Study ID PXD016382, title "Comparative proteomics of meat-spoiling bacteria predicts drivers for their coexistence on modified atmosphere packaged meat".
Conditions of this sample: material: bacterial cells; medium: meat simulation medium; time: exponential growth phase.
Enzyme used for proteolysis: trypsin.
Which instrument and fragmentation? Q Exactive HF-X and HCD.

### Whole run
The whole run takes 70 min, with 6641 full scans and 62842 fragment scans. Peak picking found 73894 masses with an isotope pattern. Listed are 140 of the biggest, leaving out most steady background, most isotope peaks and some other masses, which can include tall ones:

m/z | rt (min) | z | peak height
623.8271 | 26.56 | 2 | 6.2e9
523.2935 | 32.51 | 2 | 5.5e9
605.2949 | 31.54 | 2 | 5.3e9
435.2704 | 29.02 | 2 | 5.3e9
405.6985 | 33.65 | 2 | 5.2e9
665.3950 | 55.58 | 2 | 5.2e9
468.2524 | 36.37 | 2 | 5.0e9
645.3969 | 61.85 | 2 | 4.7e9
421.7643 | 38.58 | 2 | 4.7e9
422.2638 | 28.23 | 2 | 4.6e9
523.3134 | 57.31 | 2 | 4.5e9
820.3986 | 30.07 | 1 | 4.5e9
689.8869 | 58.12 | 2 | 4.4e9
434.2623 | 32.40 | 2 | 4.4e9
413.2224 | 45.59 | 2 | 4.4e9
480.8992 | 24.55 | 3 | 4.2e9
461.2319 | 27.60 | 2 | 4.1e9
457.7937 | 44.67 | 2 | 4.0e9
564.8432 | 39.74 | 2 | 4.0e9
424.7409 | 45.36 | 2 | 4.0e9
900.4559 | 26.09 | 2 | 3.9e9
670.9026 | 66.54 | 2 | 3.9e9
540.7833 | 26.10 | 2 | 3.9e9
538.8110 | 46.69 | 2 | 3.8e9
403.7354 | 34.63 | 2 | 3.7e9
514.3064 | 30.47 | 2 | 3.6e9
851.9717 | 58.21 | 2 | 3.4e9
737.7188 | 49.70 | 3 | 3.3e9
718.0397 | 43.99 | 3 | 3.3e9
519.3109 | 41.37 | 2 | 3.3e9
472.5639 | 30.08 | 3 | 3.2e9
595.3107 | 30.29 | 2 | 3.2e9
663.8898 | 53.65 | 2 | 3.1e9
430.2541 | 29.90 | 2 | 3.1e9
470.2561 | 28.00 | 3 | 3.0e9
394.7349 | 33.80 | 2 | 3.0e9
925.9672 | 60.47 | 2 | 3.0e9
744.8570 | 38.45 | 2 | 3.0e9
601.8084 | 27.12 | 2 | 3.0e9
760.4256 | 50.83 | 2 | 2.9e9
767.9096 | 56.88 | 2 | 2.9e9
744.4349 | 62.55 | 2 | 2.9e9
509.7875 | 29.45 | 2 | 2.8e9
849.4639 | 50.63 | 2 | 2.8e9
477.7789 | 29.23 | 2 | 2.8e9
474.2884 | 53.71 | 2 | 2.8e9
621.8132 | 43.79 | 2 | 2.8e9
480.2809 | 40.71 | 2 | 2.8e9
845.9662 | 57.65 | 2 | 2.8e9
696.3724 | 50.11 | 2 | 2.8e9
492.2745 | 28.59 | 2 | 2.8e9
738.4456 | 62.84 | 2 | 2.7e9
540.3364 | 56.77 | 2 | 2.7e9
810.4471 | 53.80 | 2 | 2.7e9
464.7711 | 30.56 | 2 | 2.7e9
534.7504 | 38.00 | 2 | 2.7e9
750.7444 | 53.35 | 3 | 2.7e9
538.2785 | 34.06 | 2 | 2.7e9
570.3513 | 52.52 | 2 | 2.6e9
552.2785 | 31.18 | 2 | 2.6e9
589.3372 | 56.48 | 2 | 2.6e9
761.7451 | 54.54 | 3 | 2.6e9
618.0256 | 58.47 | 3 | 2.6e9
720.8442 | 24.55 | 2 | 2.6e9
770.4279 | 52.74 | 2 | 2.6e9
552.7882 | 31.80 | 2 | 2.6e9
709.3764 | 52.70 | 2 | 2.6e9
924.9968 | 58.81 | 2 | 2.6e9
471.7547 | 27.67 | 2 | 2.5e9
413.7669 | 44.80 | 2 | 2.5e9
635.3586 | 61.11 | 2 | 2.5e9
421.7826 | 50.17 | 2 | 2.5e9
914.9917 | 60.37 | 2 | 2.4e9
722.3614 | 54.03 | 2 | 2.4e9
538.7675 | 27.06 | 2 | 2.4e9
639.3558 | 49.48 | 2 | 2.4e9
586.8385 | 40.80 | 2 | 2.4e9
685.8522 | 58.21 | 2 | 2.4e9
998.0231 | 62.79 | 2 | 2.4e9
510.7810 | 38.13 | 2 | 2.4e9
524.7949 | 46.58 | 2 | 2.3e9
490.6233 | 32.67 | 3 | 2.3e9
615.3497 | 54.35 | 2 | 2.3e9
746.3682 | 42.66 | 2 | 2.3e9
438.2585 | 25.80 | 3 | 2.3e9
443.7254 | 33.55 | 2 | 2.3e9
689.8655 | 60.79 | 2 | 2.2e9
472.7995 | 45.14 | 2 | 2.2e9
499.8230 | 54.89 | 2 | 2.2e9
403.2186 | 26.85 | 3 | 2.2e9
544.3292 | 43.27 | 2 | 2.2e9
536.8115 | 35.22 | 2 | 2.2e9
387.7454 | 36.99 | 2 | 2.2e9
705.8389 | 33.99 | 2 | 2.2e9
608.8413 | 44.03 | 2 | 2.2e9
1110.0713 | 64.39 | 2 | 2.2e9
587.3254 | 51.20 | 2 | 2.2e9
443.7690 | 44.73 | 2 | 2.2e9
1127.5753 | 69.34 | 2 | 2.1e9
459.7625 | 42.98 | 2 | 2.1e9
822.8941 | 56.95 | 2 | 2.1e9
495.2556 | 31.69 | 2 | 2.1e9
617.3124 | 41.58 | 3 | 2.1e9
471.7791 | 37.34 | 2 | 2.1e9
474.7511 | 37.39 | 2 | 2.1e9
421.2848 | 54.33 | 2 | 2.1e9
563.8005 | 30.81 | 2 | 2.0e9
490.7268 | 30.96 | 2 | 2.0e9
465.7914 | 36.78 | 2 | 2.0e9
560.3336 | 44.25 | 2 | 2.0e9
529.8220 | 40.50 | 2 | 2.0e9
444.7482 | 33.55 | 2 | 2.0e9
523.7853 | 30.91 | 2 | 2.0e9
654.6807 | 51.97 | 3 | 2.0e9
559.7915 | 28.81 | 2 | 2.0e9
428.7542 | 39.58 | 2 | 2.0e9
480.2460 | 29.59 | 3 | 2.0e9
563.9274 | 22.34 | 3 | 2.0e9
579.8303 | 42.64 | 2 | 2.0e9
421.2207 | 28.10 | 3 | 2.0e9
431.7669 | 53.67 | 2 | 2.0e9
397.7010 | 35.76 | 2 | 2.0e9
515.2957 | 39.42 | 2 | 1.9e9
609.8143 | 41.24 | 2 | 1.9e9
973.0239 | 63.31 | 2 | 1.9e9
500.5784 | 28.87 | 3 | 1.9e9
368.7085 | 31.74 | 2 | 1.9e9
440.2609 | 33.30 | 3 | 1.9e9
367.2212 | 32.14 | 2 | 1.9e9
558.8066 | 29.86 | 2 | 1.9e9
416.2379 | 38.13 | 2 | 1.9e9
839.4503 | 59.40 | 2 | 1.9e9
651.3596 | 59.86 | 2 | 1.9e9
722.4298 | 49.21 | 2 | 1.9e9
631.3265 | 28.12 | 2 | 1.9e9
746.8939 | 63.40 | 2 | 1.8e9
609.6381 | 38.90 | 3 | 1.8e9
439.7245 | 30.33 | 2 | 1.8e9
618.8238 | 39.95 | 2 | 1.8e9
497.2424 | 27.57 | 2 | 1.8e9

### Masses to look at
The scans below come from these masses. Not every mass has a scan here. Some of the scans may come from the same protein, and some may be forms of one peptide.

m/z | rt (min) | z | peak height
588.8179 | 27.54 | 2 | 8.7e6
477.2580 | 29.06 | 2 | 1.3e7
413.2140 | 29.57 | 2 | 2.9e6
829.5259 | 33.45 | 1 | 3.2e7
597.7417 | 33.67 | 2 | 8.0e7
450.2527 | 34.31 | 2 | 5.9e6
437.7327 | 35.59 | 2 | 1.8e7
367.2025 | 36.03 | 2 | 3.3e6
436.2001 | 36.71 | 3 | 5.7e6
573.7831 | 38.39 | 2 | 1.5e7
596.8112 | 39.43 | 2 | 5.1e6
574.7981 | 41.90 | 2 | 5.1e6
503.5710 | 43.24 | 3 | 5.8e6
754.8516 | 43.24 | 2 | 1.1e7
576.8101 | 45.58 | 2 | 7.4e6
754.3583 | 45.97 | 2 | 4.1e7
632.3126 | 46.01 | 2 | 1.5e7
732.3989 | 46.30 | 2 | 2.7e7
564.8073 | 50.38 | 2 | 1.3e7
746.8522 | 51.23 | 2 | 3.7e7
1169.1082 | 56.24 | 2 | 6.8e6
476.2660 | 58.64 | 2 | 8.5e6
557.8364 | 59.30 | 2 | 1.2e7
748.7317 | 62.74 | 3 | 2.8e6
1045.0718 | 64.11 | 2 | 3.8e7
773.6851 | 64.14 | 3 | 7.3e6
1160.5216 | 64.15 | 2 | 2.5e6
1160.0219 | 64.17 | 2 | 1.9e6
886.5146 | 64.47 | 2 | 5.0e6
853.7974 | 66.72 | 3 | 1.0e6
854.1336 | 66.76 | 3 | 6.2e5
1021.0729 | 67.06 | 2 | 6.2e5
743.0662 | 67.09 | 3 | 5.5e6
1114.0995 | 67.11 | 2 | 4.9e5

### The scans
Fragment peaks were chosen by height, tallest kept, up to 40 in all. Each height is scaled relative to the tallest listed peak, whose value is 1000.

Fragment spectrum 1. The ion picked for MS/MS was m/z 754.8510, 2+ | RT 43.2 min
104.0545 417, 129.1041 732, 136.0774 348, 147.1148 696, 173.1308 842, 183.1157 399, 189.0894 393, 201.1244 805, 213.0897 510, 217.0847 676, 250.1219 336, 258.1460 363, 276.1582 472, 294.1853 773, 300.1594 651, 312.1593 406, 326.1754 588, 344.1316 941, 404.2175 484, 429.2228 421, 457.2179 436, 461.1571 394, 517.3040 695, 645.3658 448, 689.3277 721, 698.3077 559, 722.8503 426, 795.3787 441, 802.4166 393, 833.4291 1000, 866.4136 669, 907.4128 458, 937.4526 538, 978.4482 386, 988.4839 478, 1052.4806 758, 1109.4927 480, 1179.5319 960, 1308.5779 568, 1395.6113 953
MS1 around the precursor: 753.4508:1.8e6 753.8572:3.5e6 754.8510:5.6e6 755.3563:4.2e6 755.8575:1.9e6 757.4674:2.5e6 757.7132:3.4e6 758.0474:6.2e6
Peak identities:
- y7+, 795.3787
- y8+, 866.4136
- y9+, 937.4526
- y10+, 1052.4806
- y13++, 689.3277
- b3+, 344.1316
- b4+, 457.2179
- y8-CH4SO+, 802.4166
- y10-CH4SO+, 988.4839
- a4+, 429.2228
- parent-CH4SO++, 722.8503
- ASV internal, 258.1460
- LN(+0.98)A internal, 300.1594
- PDL internal, 326.1754
- immonium M, 104.0545
Possible sequences: {"MPDLN(+0.98)AASVESAM(+15.99)R": "90%"}

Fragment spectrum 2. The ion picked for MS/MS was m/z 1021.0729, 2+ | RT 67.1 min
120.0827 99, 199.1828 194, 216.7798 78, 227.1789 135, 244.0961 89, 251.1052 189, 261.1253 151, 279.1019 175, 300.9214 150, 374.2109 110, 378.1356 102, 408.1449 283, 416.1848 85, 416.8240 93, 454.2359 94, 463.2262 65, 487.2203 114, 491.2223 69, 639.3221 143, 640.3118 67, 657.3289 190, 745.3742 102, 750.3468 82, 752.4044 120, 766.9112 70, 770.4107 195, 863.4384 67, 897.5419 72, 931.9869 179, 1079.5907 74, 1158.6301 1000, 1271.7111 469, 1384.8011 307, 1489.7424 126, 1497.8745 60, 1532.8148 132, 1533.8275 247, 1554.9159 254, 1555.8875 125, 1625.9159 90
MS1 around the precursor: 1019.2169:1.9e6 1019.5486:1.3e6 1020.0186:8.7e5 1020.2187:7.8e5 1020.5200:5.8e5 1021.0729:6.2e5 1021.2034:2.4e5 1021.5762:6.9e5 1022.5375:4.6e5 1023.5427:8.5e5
Peak identities:
- y6+, 750.3468
- y7+, 863.4384
- y10+, 1158.6301
- y11+, 1271.7111
- y12+, 1384.8011
- y13+, 1497.8745
- y14+, 1554.9159
- y15+, 1625.9159
- b4+, 416.1848
- b5+, 487.2203
- b7+, 657.3289
- b8+, 770.4107
- b7-H2O+, 639.3221
- b7-NH3+, 640.3118
- b8-H2O+, 752.4044
- LI-CO internal, 199.1828
- LI internal, 227.1789
- DQ internal, 244.0961
Possible sequences: {"TADQAGLIIPVVISVYED(-18.01)R": "45%", "TADQAGLIIPVVISVYE(-18.01)DR": "20%", "TADQAGLIIPVVIS(-18.01)VYEDR": "20%"}
Same sequence; the site is what is uncertain.

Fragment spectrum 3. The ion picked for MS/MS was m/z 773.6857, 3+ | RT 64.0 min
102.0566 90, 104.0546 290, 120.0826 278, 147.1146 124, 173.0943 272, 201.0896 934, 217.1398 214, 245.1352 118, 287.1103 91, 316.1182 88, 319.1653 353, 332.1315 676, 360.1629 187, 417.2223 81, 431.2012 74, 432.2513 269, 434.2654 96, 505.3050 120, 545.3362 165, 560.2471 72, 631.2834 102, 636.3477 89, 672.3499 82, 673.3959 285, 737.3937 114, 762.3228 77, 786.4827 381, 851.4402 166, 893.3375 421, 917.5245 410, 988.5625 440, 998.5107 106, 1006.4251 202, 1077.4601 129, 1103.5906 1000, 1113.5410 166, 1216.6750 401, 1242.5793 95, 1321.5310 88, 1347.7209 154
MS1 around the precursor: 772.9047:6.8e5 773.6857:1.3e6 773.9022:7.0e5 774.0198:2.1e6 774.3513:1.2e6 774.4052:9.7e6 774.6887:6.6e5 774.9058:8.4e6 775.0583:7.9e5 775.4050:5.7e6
Peak identities:
- y1+, 147.1146
- y4+, 434.2654
- y5+, 505.3050
- y6+, 636.3477
- y7+, 737.3937
- y8+, 851.4402
- y9+, 998.5107
- y10+, 1113.5410
- y11+, 1242.5793
- b7+, 893.3375
- b8+, 1006.4251
- b9+, 1077.4601
- b11+, 1321.5310
- y8-H2O++, 417.2223
- AED internal, 316.1182
- immonium E, 102.0566
- immonium M, 104.0546
- immonium F, 120.0826
Possible sequences: {"DRDEFDDLAEDFNTMASSLK": "99%"}
Looks chimeric with: AEMLDAMIQIIGDK, charge 2, m/z 774.41; its peaks: b2+ 201.0896, y3+ 319.1653, b3+ 332.1315, y4+ 432.2513, y5+ 545.3362, b5+ 560.2471, b6+ 631.2834, y6+ 673.3959, b7+ 762.3228, y7+ 786.4827, y8+ 917.5245, y9+ 988.5625, y10+ 1103.5906, y11+ 1216.6750, y12+ 1347.7209

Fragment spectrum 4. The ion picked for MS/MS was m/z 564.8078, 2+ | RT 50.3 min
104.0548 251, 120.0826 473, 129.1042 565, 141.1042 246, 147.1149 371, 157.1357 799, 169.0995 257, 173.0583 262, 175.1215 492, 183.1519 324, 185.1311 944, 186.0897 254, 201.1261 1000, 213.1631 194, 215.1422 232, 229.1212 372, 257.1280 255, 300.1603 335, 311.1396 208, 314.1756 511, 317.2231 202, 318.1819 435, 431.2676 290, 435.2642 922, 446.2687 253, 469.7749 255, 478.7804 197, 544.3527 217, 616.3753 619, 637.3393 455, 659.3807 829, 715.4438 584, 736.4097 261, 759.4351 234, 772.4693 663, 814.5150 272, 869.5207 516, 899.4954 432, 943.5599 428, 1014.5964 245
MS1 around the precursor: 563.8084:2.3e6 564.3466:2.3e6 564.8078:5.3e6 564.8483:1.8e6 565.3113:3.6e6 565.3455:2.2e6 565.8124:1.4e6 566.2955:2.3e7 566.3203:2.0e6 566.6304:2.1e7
Peak identities:
- y1+, 147.1149
- y3+, 318.1819
- y4+, 431.2676
- y5+, 544.3527
- y6+, 659.3807
- y7+, 772.4693
- y8+, 869.5207
- y8++, 435.2642
- y9++, 478.7804
- b2+, 173.0583
- y1-H2O+, 129.1042
- y9-H2O++, 469.7749
Possible sequences: {"GDSPIDLLGNK": "99%"}

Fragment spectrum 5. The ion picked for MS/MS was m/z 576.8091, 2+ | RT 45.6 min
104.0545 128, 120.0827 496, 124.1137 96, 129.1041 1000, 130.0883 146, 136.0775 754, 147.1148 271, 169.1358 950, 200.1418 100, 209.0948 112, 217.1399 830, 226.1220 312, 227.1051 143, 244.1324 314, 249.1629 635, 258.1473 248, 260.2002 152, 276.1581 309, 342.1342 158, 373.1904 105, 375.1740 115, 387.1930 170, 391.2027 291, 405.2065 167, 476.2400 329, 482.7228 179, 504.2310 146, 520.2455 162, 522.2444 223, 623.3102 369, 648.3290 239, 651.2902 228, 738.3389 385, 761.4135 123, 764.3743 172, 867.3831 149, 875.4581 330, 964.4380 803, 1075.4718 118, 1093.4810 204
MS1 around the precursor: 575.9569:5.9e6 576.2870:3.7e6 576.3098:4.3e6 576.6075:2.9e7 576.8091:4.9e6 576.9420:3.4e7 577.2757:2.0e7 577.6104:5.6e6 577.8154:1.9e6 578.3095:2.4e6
Peak identities:
- y1+, 147.1148
- y2+, 260.2002
- y6+, 648.3290
- y7+, 761.4135
- y8+, 875.4581
- b3+, 391.2027
- y1-H2O+, 129.1041
- y1-NH3+, 130.0883
- b3-H2O+, 373.1904
- a2+, 249.1629
- ISDA internal, 387.1930
- immonium Y, 136.0775
Possible sequences: {"YLNISDADLK as its M+1 isotope": "99%"}

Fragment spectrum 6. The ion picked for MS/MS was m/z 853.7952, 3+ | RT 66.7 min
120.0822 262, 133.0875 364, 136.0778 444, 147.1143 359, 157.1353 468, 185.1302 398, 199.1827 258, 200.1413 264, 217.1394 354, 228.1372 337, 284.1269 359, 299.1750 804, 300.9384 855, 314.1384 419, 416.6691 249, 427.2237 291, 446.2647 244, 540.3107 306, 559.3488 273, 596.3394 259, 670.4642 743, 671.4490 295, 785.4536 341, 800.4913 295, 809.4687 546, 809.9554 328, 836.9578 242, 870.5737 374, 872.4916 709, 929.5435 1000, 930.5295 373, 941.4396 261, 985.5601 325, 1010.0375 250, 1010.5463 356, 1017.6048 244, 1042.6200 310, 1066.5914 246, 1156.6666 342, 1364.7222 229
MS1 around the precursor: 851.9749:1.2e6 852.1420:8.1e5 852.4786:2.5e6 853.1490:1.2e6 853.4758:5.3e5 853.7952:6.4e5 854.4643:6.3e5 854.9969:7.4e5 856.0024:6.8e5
Peak identities:
- y1+, 147.1143
- y7+, 785.4536
- y8+, 872.4916
- y12+, 1364.7222
- y18++, 1010.0375
- y19++, 1066.5914
- b3+, 314.1384
- b4+, 427.2237
- b5+, 540.3107
- LAN internal, 299.1750
- immonium Y, 136.0778
- y18++ isotope, 1010.5463
Possible sequences: {"SPELLILDALEESYISPDLANKK as its M+1 isotope": "90%"}

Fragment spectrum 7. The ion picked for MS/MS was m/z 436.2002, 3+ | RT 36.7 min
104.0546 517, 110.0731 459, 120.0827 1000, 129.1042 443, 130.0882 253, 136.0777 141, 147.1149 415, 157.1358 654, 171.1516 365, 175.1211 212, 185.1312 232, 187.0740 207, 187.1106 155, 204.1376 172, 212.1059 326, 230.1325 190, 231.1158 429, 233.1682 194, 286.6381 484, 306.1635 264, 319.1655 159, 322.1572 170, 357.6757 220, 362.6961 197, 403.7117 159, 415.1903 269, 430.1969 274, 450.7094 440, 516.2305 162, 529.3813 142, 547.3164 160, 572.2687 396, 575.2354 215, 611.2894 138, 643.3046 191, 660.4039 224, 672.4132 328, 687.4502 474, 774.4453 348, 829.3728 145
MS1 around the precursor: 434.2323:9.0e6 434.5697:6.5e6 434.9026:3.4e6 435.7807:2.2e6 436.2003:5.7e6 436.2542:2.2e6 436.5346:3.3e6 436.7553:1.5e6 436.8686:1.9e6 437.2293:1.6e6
Peak identities:
- y1+, 175.1211
- y2+, 306.1635
- y4+, 572.2687
- y4++, 286.6381
- y5+, 643.3046
- y5++, 322.1572
- y6++, 357.6757
- y7+, 829.3728
- y7++, 415.1903
- y8++, 450.7094
- y9++, 516.2305
- b5-H2O+, 575.2354
- parent-H2O+++, 430.1969
- AD internal, 187.0740
- immonium M, 104.0546
- immonium H, 110.0731
- immonium F, 120.0827
Possible sequences: {"QFMADAAHEMR": "99%"}

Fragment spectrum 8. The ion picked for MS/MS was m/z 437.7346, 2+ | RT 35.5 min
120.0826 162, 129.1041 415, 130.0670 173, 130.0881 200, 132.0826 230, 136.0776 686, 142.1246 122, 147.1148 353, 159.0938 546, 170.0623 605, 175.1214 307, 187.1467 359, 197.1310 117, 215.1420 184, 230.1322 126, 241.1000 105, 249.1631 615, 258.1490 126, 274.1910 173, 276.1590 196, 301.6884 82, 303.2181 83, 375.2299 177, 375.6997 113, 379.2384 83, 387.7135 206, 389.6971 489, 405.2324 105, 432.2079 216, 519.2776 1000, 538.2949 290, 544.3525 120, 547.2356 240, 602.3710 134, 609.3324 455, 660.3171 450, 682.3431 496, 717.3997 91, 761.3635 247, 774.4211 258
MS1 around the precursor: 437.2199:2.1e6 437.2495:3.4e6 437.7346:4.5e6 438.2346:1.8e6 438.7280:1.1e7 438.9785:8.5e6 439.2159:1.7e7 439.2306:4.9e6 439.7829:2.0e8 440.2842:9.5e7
Peak identities:
- y1+, 175.1214
- y3+, 432.2079
- y4+, 547.2356
- y5+, 660.3171
- y6+, 761.3635
- b2+, 215.1420
- b2-H2O+, 197.1310
- a2+, 187.1467
Possible sequences: {"LTLDC(+57.02)PR": "90%"}

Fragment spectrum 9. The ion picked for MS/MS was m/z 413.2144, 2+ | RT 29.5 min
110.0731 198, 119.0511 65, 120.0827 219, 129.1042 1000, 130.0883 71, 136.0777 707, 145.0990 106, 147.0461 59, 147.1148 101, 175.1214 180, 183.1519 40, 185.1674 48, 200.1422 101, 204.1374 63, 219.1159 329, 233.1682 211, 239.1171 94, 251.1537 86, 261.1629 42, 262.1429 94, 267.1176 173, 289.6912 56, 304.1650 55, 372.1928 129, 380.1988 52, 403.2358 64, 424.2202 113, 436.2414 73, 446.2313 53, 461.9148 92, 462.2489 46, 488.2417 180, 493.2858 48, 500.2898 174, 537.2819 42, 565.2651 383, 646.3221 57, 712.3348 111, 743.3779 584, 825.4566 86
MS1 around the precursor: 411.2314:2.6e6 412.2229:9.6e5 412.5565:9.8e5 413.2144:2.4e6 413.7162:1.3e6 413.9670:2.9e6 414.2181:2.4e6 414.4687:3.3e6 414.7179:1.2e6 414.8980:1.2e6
Peak identities:
- y1+, 175.1214
- y2+, 304.1650
- y5+, 565.2651
- y6+, 712.3348
- b2+, 261.1629
- a2+, 233.1682
- immonium F, 120.0827
Possible sequences: {"LFSSSER": "95%"}

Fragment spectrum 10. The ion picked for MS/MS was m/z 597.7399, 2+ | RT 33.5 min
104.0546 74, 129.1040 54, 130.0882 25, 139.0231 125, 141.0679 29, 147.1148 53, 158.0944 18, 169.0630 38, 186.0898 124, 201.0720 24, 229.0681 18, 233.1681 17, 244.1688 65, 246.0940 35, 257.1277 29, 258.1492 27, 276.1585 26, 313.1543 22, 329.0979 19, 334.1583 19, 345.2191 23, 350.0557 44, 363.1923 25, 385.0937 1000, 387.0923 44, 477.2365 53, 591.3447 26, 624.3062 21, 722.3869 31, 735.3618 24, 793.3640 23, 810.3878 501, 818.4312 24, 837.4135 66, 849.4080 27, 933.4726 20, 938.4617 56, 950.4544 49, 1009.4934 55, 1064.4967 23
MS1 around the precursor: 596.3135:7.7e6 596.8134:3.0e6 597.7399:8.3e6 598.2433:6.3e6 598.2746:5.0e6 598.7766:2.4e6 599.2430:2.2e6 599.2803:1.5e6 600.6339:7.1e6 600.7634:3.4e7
Peak identities: none
Possible sequences: unknown

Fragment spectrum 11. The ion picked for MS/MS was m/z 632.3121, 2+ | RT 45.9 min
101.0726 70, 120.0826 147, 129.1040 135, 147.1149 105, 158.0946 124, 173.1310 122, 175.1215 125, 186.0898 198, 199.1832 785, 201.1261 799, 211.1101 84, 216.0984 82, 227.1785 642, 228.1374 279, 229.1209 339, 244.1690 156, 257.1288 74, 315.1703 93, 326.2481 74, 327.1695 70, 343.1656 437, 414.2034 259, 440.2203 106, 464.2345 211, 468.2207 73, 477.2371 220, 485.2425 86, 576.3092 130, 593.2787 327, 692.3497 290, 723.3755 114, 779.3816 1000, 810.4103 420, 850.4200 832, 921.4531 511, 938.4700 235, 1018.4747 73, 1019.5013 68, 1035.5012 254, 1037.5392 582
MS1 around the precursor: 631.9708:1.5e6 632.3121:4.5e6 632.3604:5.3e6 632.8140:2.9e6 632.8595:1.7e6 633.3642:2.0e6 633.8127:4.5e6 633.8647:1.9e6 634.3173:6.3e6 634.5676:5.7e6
Peak identities:
- y1+, 175.1215
- y4+, 464.2345
- y5+, 593.2787
- y6+, 692.3497
- y7+, 779.3816
- y8+, 850.4200
- y9+, 921.4531
- y10+, 1035.5012
- b2+, 229.1209
- b3+, 343.1656
- b4+, 414.2034
- b5+, 485.2425
- y1-NH3+, 158.0946
- y10-NH3+, 1018.4747
- b2-H2O+, 211.1101
- a2+, 201.1261
- a3+, 315.1703
- NA internal, 186.0898
- LN internal, 228.1374
- NAA internal, 257.1288
Possible sequences: {"DLNAASVESAMR": "99%"}

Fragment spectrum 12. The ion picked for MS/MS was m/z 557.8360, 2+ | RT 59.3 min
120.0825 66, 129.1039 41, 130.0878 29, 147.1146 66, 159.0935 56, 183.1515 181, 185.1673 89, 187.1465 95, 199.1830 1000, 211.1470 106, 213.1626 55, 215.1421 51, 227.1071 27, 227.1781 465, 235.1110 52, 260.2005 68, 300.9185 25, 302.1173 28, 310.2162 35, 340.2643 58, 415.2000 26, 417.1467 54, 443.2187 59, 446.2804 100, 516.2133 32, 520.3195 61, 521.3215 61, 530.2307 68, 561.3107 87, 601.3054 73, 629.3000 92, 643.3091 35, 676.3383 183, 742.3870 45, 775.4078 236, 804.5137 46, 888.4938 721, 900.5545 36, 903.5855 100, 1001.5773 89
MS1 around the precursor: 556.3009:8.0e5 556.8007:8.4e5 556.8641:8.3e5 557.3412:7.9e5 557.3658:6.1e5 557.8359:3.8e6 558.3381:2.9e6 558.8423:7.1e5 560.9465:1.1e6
Peak identities:
- y1+, 147.1146
- y2+, 260.2005
- y3+, 446.2804
- y4+, 561.3107
- y5+, 676.3383
- y6+, 775.4078
- y7+, 888.4938
- y8+, 1001.5773
- b2+, 227.1781
- b3+, 340.2643
- y1-H2O+, 129.1039
- y1-NH3+, 130.0878
- a2+, 199.1830
- LV-CO internal, 185.1673
- LV internal, 213.1626
- DW internal, 302.1173
- DWL internal, 415.2000
- DDW internal, 417.1467
- LVDD internal, 443.2187
- VDDW internal, 516.2133
- DDWL internal, 530.2307
- immonium W, 159.0935
Possible sequences: {"IILVDDWLK": "99%"}

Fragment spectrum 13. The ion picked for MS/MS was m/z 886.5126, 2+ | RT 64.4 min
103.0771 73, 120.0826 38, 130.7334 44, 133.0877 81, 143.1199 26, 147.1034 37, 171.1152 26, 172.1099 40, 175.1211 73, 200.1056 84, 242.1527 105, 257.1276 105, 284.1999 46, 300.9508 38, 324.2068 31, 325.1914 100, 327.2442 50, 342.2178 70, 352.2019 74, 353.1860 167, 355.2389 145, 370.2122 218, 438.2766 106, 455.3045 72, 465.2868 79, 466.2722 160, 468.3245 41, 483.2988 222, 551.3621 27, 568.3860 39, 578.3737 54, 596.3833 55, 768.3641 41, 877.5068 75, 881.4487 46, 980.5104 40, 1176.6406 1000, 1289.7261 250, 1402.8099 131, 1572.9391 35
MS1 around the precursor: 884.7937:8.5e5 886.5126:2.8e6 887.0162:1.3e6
Peak identities:
- y1+, 175.1211
- y6+, 768.3641
- y7+, 881.4487
- y8+, 980.5104
- y10+, 1176.6406
- y11+, 1289.7261
- y12+, 1402.8099
- b2+, 200.1056
- b3+, 257.1276
- b4+, 370.2122
- b5+, 483.2988
- b6+, 596.3833
- b4-H2O+, 352.2019
- b4-NH3+, 353.1860
- b5-H2O+, 465.2868
- b5-NH3+, 466.2722
- b6-H2O+, 578.3737
- a2+, 172.1099
- a4+, 342.2178
- a5+, 455.3045
- a6+, 568.3860
- parent-H2O++, 877.5068
- GL-CO internal, 143.1199
- GL internal, 171.1152
- AGL internal, 242.1527
- GLI internal, 284.1999
- AGLI internal, 355.2389
Possible sequences: {"QAGLIIPVVISVYEDR": "99%"}

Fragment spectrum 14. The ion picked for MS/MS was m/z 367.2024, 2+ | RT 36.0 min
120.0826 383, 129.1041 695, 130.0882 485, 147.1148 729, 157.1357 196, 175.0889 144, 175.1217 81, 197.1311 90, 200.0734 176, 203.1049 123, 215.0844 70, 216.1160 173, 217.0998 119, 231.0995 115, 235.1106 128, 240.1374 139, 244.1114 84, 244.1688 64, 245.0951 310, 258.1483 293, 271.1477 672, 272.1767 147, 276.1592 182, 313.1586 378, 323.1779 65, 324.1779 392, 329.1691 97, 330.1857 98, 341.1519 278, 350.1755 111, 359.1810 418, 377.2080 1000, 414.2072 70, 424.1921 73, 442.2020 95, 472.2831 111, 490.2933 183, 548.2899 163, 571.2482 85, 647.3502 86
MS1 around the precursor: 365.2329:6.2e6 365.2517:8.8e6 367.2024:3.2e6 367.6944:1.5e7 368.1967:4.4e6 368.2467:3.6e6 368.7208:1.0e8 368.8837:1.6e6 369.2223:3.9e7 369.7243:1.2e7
Peak identities: none
Possible sequences: unknown

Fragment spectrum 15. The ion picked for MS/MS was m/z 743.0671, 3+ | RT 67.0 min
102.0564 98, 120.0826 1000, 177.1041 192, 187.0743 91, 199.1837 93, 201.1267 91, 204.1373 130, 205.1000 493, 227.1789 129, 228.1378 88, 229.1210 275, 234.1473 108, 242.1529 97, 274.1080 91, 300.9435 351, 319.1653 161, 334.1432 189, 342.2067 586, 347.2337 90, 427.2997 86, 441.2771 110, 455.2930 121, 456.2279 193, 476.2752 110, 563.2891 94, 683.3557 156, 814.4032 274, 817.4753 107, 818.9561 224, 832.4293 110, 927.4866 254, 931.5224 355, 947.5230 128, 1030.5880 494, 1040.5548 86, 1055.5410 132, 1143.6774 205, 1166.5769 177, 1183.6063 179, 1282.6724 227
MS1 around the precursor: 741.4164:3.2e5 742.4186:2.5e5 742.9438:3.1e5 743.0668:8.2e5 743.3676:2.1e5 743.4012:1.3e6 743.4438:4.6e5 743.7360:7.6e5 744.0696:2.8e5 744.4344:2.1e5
Peak identities:
- y2+, 204.1373
- y3+, 319.1653
- y4+, 456.2279
- y6+, 683.3557
- y7+, 814.4032
- y8+, 927.4866
- y9+, 1055.5410
- y10+, 1183.6063
- y11+, 1282.6724
- y15++, 818.9561
- y18++, 947.5230
- y20++, 1040.5548
- b2+, 205.1000
- b3+, 334.1432
- b9+, 832.4293
- y10-NH3+, 1166.5769
- a2+, 177.1041
- GE internal, 187.0743
- VQ internal, 228.1378
- QL internal, 242.1529
- GES internal, 274.1080
- immonium E, 102.0564
- immonium F, 120.0826
Possible sequences: {"FGESGLGLAIVQQLMNLHDGK": "99%"}
Looks chimeric with: LDLLVNDILELSK, charge 2, m/z 742.94; its peaks: b2+ 229.1210, y2+ 234.1473, b3+ 342.2067, y3+ 347.2337, b4+ 455.2930, y4+ 476.2752, y7+ 817.4753, y8+ 931.5224, y9+ 1030.5880, y10+ 1143.6774

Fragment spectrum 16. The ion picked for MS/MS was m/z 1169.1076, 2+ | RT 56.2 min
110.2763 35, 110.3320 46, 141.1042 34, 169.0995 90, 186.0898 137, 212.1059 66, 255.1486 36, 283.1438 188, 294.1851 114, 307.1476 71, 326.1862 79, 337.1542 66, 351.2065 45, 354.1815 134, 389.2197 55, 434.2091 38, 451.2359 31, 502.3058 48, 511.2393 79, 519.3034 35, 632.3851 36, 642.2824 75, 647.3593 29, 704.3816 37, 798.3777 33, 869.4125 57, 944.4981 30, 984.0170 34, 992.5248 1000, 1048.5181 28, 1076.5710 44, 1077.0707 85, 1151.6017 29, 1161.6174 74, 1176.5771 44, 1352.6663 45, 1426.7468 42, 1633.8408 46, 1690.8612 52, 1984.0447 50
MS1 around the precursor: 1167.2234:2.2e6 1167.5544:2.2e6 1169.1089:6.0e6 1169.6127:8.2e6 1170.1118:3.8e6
Peak identities:
- y2+, 307.1476
- y4+, 511.2393
- y5+, 642.2824
- y7+, 869.4125
- y12+, 1352.6663
- y15+, 1633.8408
- y16+, 1690.8612
- y19+, 1984.0447
- y19++, 992.5248
- y21++, 1076.5710
- b2+, 186.0898
- b3+, 283.1438
- b4+, 354.1815
- b5+, 451.2359
- b7+, 647.3593
- b8+, 704.3816
- y19-NH3++, 984.0170
- b4-NH3+, 337.1542
- b5-NH3+, 434.2091
- a3+, 255.1486
- a4+, 326.1862
- PA-CO internal, 141.1042
- PA internal, 169.0995
- NP internal, 212.1059
- PPV internal, 294.1851
- PPVG internal, 351.2065
- PAPPVG internal, 519.3034
- y21++ isotope, 1077.0707
Possible sequences: {"ANPAPPVGPALGQAQVNIMGFC(+57.02)K": "99%"}

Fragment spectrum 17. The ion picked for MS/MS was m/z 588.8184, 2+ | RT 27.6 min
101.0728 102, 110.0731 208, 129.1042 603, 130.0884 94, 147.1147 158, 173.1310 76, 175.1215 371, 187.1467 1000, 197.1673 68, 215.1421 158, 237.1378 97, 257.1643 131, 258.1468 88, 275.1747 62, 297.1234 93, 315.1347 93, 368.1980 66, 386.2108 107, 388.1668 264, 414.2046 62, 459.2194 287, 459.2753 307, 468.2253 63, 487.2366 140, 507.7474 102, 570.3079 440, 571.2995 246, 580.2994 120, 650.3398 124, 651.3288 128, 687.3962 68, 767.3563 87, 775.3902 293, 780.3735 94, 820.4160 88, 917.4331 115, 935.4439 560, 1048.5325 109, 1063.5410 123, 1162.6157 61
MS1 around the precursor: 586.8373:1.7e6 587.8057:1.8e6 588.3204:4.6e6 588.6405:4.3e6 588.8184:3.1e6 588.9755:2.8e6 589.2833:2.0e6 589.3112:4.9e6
Peak identities:
- y1+, 147.1147
- y2+, 275.1747
- y7+, 820.4160
- y8+, 935.4439
- y8++, 468.2253
- y9+, 1048.5325
- y1-H2O+, 129.1042
- y1-NH3+, 130.0884
- y2-H2O+, 257.1643
- y2-NH3+, 258.1468
- y3-H2O+, 386.2108
- y8-H2O+, 917.4331
- y8-H2O++, 459.2194
- parent-NH3++, 580.2994
- immonium Q, 101.0728
Possible sequences: {"KIDSLTDEQK": "99%"}

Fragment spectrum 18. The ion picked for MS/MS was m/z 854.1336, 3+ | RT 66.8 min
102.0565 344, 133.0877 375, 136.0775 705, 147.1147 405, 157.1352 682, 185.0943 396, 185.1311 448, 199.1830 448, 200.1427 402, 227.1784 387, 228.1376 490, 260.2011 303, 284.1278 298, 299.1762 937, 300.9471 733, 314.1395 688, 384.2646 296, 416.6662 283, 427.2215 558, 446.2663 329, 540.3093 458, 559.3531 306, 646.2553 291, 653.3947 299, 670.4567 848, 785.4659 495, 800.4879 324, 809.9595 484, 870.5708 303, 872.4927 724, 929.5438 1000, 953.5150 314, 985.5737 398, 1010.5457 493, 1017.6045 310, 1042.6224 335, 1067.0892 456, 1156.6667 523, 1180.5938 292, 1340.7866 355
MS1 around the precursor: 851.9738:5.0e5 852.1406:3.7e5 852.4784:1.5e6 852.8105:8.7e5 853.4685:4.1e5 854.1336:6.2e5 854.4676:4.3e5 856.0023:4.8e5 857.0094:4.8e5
Peak identities:
- y1+, 147.1147
- y7+, 785.4659
- y8+, 872.4927
- y9+, 985.5737
- y17++, 953.5150
- b2+, 185.0943
- b3+, 314.1395
- b4+, 427.2215
- b5+, 540.3093
- b6+, 653.3947
- LAN internal, 299.1762
- immonium E, 102.0565
- immonium Y, 136.0775
Possible sequences: {"SPELLILDALEESYISPDLANKK as its M+2 isotope": "90%"}

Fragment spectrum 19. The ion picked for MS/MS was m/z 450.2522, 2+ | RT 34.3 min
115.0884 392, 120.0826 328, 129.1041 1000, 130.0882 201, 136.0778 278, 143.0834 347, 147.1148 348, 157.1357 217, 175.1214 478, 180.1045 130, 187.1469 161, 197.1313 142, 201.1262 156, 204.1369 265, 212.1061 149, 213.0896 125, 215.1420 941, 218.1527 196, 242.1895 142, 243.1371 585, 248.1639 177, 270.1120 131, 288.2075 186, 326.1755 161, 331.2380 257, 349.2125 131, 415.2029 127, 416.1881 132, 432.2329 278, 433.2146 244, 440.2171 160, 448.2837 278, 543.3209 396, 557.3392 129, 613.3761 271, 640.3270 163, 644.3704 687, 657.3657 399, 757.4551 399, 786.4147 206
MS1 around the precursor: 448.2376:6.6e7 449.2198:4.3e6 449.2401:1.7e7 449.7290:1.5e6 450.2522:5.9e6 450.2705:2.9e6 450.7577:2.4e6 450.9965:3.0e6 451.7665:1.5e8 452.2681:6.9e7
Peak identities:
- y2+, 218.1527
- y3+, 331.2380
- y5+, 543.3209
- y6+, 657.3657
- y7+, 786.4147
- b2+, 243.1371
- y2-NH3+, 201.1262
- a2+, 215.1420
- PDL internal, 326.1755
- NPDL internal, 440.2171
Possible sequences: {"LENPDLKA": "99%"}

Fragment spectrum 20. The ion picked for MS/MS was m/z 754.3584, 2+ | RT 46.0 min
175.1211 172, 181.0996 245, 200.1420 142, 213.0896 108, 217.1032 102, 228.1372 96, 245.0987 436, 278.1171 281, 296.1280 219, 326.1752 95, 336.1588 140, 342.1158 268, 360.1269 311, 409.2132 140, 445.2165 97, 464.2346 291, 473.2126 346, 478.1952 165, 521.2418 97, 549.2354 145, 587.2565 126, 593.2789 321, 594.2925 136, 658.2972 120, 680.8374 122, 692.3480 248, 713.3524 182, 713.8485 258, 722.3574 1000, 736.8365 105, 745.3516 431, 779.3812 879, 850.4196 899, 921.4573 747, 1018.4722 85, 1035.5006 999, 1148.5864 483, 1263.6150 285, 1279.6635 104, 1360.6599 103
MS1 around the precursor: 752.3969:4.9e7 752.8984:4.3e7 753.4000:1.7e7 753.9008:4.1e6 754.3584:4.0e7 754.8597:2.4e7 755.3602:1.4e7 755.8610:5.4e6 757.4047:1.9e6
Compared with scan 11, this peptide measures about 244.09 Da heavier. Shared peaks include that scan's y1+, y4+, y5+, y6+, y7+, y8+, y9+ and y10+. Moved by the same mass: scan 11's b2+ to 473.2126 (b4+ here), b3+ to 587.2565 (b5+ here), b4+ to 658.2972 (b6+ here).
Peak identities:
- y1+, 175.1211
- y4+, 464.2346
- y5+, 593.2789
- y6+, 692.3480
- y7+, 779.3812
- y8+, 850.4196
- y9+, 921.4573
- y10+, 1035.5006
- y11+, 1148.5864
- y12+, 1263.6150
- y13+, 1360.6599
- y13++, 680.8374
- b2+, 245.0987
- b3+, 360.1269
- b4+, 473.2126
- b5+, 587.2565
- b6+, 658.2972
- y10-NH3+, 1018.4722
- b2-CH4SO+, 181.0996
- b3-CH4SO+, 296.1280
- b3-H2O+, 342.1158
- b4-CH4SO+, 409.2132
- b6-CH4SO+, 594.2925
- a2+, 217.1032
- a4+, 445.2165
- parent-CH4SO++, 722.3574
- parent-H2O++, 745.3516
- LN-CO internal, 200.1420
- PD internal, 213.0896
- LN internal, 228.1372
- PDL internal, 326.1752
Possible sequences: {"M(+15.99)PDLNAASVESAMR": "99%"}

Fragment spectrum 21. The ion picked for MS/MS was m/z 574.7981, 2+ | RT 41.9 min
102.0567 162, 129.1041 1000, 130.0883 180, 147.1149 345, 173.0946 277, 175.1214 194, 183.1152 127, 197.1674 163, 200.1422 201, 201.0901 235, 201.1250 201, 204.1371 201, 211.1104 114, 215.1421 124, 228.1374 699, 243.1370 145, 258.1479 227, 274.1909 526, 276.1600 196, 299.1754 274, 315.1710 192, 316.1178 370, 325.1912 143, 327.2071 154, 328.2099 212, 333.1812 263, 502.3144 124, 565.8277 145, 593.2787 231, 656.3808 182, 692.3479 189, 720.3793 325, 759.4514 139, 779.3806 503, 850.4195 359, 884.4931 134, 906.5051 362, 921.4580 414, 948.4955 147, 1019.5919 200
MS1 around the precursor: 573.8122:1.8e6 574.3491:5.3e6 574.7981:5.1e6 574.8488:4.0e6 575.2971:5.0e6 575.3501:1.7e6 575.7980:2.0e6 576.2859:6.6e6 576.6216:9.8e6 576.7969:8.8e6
Relative to scan 11, this peptide measures about 115.03 Da lighter. Shared peaks include that scan's y1+, y5+, y6+, y7+, y8+ and y9+. Shifted by that mass: that scan's b3+ to 228.1374 (b2+ here), b4+ to 299.1754 (b3+ here).
Peak identities:
- y1+, 175.1214
- y5+, 593.2787
- y6+, 692.3479
- y7+, 779.3806
- y8+, 850.4195
- y9+, 921.4580
- b2+, 228.1374
- b3+, 299.1754
- b2-NH3+, 211.1104
- a2+, 200.1422
- ASV internal, 258.1479
- immonium E, 102.0567
Possible sequences: {"LNAASVESAMR": "99%"}

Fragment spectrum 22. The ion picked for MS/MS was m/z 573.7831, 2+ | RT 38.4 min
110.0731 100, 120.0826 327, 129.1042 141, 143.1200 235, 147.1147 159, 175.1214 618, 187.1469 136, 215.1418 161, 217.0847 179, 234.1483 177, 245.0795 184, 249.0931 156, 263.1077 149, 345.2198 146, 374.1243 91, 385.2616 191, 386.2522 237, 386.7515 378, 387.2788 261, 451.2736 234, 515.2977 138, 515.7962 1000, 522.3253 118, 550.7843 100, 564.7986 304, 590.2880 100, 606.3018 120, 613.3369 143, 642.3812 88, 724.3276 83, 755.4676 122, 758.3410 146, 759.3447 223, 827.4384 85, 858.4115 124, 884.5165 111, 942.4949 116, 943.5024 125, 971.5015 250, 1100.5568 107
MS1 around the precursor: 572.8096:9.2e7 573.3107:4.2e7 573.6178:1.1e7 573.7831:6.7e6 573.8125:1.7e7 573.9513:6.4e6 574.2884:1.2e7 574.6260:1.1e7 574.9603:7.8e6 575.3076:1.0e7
Peak identities:
- y1+, 147.1147
- y2+, 234.1483
- y5+, 613.3369
- y7+, 827.4384
- immonium H, 110.0731
- immonium F, 120.0826
Possible sequences: {"GDFDVHLESK": "90%"}

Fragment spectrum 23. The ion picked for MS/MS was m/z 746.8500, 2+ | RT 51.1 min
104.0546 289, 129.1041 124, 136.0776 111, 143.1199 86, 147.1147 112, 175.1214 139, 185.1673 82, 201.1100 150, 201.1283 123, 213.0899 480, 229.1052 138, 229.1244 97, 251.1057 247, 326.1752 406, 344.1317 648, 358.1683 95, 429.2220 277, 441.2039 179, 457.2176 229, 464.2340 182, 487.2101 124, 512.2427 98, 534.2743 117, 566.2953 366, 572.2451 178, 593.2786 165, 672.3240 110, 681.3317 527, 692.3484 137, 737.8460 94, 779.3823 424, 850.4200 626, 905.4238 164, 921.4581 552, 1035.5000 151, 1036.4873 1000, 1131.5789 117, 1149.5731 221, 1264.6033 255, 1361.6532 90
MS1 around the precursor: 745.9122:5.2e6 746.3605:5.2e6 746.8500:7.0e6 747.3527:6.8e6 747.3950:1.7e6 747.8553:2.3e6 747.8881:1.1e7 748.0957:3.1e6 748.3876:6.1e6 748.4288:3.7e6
Relative to scan 1, this peptide measures about 16.00 Da lighter. Recurring here: scan 1's b3+ and b4+. Shifted by that mass, divided by the ion's charge: scan 1's y7+ to 779.3823, y8+ to 850.4200, y9+ to 921.4581, y10+ to 1036.4873, y13++ to 681.3317.
Peak identities:
- y1+, 175.1214
- y4+, 464.2340
- y5+, 593.2786
- y6+, 692.3484
- y7+, 779.3823
- y8+, 850.4200
- y9+, 921.4581
- y10+, 1036.4873
- y11+, 1149.5731
- y12+, 1264.6033
- y13+, 1361.6532
- y13++, 681.3317
- b2+, 229.1052
- b3+, 344.1317
- b4+, 457.2176
- b5+, 572.2451
- y13-H2O++, 672.3240
- a2+, 201.1100
- a4+, 429.2220
- parent-H2O++, 737.8460
- PD internal, 213.0899
- PDL internal, 326.1752
- PDLN(+0.98) internal, 441.2039
- PDLN(+0.98)A internal, 512.2427
- immonium M, 104.0546
Possible sequences: {"MPDLN(+0.98)AASVESAMR": "99%"}

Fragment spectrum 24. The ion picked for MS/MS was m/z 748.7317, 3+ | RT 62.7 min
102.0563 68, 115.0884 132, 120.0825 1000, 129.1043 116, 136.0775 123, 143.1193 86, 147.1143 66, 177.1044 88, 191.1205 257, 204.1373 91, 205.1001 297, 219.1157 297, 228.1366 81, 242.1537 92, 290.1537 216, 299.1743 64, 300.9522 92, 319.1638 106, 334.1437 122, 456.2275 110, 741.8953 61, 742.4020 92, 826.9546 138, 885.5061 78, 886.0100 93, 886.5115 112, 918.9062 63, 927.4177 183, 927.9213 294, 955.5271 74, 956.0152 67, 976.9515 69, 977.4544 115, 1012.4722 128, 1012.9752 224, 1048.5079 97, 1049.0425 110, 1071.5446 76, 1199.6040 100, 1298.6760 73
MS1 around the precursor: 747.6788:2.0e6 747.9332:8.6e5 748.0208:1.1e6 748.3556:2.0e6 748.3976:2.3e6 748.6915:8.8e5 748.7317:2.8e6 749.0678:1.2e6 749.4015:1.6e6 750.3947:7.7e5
Peak identities:
- y1+, 147.1143
- y2+, 204.1373
- y3+, 319.1638
- y4+, 456.2275
- y9+, 1071.5446
- y10+, 1199.6040
- y11+, 1298.6760
- y13++, 741.8953
- y15++, 826.9546
- y18++, 955.5271
- b2+, 205.1001
- b3+, 334.1437
- b20++, 1049.0425
- y1-H2O+, 129.1043
- a2+, 177.1044
- parent-H2O+++, 742.4020
- VQ internal, 228.1366
- QL internal, 242.1537
- immonium E, 102.0563
- immonium F, 120.0825
Possible sequences: {"FGESGLGLAIVQQLM(+15.99)NLHDGK as its M+1 isotope": "99%"}

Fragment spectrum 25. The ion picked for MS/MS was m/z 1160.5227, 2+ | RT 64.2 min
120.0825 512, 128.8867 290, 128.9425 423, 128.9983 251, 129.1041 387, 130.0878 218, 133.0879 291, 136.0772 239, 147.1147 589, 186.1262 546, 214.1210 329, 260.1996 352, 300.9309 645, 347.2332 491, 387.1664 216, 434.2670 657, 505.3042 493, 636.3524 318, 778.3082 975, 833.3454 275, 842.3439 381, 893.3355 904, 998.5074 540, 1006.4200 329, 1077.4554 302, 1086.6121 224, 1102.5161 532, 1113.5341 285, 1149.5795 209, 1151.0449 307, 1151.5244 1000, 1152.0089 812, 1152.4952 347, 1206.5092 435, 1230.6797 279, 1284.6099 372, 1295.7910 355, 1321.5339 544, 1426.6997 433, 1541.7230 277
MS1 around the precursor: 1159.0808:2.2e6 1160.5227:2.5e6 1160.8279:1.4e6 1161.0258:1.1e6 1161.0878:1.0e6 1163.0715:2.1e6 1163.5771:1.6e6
Peak identities:
- y1+, 147.1147
- y2+, 260.1996
- y3+, 347.2332
- y4+, 434.2670
- y5+, 505.3042
- y6+, 636.3524
- y9+, 998.5074
- y10+, 1113.5341
- y13+, 1426.6997
- y14+, 1541.7230
- y19++, 1102.5161
- b3+, 387.1664
- b6+, 778.3082
- b7+, 893.3355
- b8+, 1006.4200
- b9+, 1077.4554
- b10+, 1206.5092
- b11+, 1321.5339
- b14++, 842.3439
- y1-H2O+, 129.1041
- y1-NH3+, 130.0878
- b14-H2O++, 833.3454
- immonium F, 120.0825
Possible sequences: {"DRDEFDDLAEDFNTMASSLK as its M+1 isotope": "99%"}

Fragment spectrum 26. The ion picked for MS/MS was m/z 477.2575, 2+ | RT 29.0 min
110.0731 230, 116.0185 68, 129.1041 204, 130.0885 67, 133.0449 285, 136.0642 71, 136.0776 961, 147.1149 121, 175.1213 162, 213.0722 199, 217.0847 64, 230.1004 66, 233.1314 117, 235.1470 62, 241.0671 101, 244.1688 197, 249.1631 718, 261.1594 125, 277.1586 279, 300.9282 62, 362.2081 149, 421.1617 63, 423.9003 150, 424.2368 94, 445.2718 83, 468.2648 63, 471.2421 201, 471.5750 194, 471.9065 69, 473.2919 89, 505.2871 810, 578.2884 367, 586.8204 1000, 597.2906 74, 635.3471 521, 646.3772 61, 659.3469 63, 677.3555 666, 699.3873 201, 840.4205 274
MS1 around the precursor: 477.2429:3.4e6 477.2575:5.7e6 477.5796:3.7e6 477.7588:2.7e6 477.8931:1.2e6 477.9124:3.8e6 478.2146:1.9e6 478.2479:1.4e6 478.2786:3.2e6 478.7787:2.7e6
Peak identities:
- y1+, 147.1149
- y2+, 261.1594
- y3+, 362.2081
- y5+, 578.2884
- y6+, 677.3555
- y7+, 840.4205
- b2+, 277.1586
- y1-H2O+, 129.1041
- y1-NH3+, 130.0885
- y6-H2O+, 659.3469
- a2+, 249.1631
- TD internal, 217.0847
- immonium Y, 136.0776
Possible sequences: {"IYVTDTNK": "99%"}

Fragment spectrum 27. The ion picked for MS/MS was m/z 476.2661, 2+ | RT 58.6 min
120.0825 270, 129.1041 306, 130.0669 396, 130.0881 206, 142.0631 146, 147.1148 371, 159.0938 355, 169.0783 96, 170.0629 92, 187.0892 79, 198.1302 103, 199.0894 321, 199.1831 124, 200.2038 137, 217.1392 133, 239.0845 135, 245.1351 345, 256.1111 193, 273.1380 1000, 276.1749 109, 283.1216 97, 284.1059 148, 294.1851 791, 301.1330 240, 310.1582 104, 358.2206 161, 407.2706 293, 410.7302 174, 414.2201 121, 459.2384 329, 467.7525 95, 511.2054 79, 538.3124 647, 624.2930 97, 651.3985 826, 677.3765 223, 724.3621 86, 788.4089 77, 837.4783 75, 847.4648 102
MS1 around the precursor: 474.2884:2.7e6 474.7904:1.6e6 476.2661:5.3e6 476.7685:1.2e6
Peak identities:
- y1+, 147.1148
- y2+, 294.1851
- y3+, 407.2706
- y4+, 538.3124
- y5+, 651.3985
- y6+, 837.4783
- b2+, 301.1330
- b3+, 414.2201
- y1-H2O+, 129.1041
- y1-NH3+, 130.0881
- y2-H2O+, 276.1749
- y6-NH3++, 410.7302
- b2-H2O+, 283.1216
- b2-NH3+, 284.1059
- a2+, 273.1380
- parent-NH3++, 467.7525
- IM-CO internal, 217.1392
- IM internal, 245.1351
- IMI internal, 358.2206
- immonium F, 120.0825
- immonium W, 159.0938
Possible sequences: {"NWIMIFK": "99%"}

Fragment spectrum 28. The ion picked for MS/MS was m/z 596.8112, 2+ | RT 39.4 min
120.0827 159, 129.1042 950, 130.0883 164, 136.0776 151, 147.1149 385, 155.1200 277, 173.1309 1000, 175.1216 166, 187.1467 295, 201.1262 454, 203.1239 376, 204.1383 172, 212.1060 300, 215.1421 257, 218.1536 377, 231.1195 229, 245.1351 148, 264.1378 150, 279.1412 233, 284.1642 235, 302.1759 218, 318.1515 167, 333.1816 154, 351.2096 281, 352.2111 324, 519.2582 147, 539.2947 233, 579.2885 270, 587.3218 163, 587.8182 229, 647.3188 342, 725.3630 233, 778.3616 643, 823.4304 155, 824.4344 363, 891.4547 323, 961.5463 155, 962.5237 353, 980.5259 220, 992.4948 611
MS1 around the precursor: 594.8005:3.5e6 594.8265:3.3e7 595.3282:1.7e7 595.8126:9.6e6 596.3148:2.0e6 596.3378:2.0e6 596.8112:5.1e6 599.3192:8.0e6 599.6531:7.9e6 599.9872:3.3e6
Peak identities:
- y1+, 175.1216
- y4+, 519.2582
- y5+, 647.3188
- y6+, 778.3616
- y7+, 891.4547
- y8+, 992.4948
- b2+, 201.1262
- b3+, 302.1759
- b3-H2O+, 284.1642
- a2+, 173.1309
Possible sequences: {"SITLMQNETR": "98%"}

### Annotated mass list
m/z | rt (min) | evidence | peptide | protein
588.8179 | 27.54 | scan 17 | KIDSLTDEQK | ABC transporter domain-containing protein (A0AAW9JU97)
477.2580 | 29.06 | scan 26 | IYVTDTNK | histidine kinase (A0AAW9JX31)
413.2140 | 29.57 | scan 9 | LFSSSER | ABC transporter domain-containing protein (A0AAW9JU97)
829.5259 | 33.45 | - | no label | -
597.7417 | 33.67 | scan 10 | no label | -
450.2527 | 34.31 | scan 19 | LENPDLKA | histidine kinase (A0AAW9JX31)
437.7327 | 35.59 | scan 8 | LTLDC(+57.02)PR | histidine kinase (A0AAW9JX31)
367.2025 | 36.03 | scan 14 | no label | -
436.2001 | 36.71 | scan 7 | QFMADAAHEMR | histidine kinase (A0AAW9JX31)
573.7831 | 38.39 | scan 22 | GDFDVHLESK | histidine kinase (A0AAW9JX31)
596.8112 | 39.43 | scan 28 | SITLMQNETR | histidine kinase (A0AAW9JX31)
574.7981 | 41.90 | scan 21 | LNAASVESAMR | rplK
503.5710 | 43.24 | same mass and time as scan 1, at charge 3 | MPDLN(+0.98)AASVESAM(+15.99)R | rplK
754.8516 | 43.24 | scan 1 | MPDLN(+0.98)AASVESAM(+15.99)R | rplK
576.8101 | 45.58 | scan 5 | YLNISDADLK as its M+1 isotope | histidine kinase (A0AAW9JX31)
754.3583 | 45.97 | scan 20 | M(+15.99)PDLNAASVESAMR | rplK
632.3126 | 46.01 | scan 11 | DLNAASVESAMR | rplK
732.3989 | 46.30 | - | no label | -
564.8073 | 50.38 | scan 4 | GDSPIDLLGNK | histidine kinase (A0AAW9JX31)
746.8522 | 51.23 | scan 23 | MPDLN(+0.98)AASVESAMR | rplK
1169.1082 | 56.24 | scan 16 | ANPAPPVGPALGQAQVNIMGFC(+57.02)K | rplK
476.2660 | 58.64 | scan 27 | NWIMIFK | ABC transporter domain-containing protein (A0AAW9JU97)
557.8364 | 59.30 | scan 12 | IILVDDWLK | ABC transporter domain-containing protein (A0AAW9JU97)
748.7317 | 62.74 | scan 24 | FGESGLGLAIVQQLM(+15.99)NLHDGK as its M+1 isotope | histidine kinase (A0AAW9JX31)
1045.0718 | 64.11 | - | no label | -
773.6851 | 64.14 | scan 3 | DRDEFDDLAEDFNTMASSLK | histidine kinase (A0AAW9JX31)
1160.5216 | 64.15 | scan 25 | DRDEFDDLAEDFNTMASSLK as its M+1 isotope | histidine kinase (A0AAW9JX31)
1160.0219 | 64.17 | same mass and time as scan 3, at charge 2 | DRDEFDDLAEDFNTMASSLK | histidine kinase (A0AAW9JX31)
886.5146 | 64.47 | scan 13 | QAGLIIPVVISVYEDR | rplK
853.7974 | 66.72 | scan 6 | SPELLILDALEESYISPDLANKK as its M+1 isotope | ABC transporter domain-containing protein (A0AAW9JU97)
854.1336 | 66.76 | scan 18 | SPELLILDALEESYISPDLANKK as its M+2 isotope | ABC transporter domain-containing protein (A0AAW9JU97)
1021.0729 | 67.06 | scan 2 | TADQAGLIIPVVISVYED(-18.01)R (site uncertain) | rplK
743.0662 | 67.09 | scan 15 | FGESGLGLAIVQQLMNLHDGK | histidine kinase (A0AAW9JX31)
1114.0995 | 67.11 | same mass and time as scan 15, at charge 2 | FGESGLGLAIVQQLMNLHDGK | histidine kinase (A0AAW9JX31)

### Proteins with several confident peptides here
- Scans 1, 2, 11, 13, 16, 20, 21 and 23: 6 peptides of Large ribosomal subunit protein uL11 (rplK, A0AAW9JRV0). These scans cover residues 18-40, 46-64 and 113-126 of its 141 residues.
- Scans 3, 4, 5, 7, 8, 15, 19, 22, 24, 25, 26 and 28: 10 peptides of histidine kinase (RAK27_01160, A0AAW9JX31). These scans cover residues 72-79, 91-100, 112-122, 203-232, 247-257, 283-292, 343-349, 426-446 and 476-483 of its 483 residues.
- Scans 6, 9, 12, 17, 18 and 27: 5 peptides of ABC transporter domain-containing protein (RAK27_01155, A0AAW9JU97). These scans cover residues 40-46, 81-112, 127-135 and 144-150 of its 182 residues.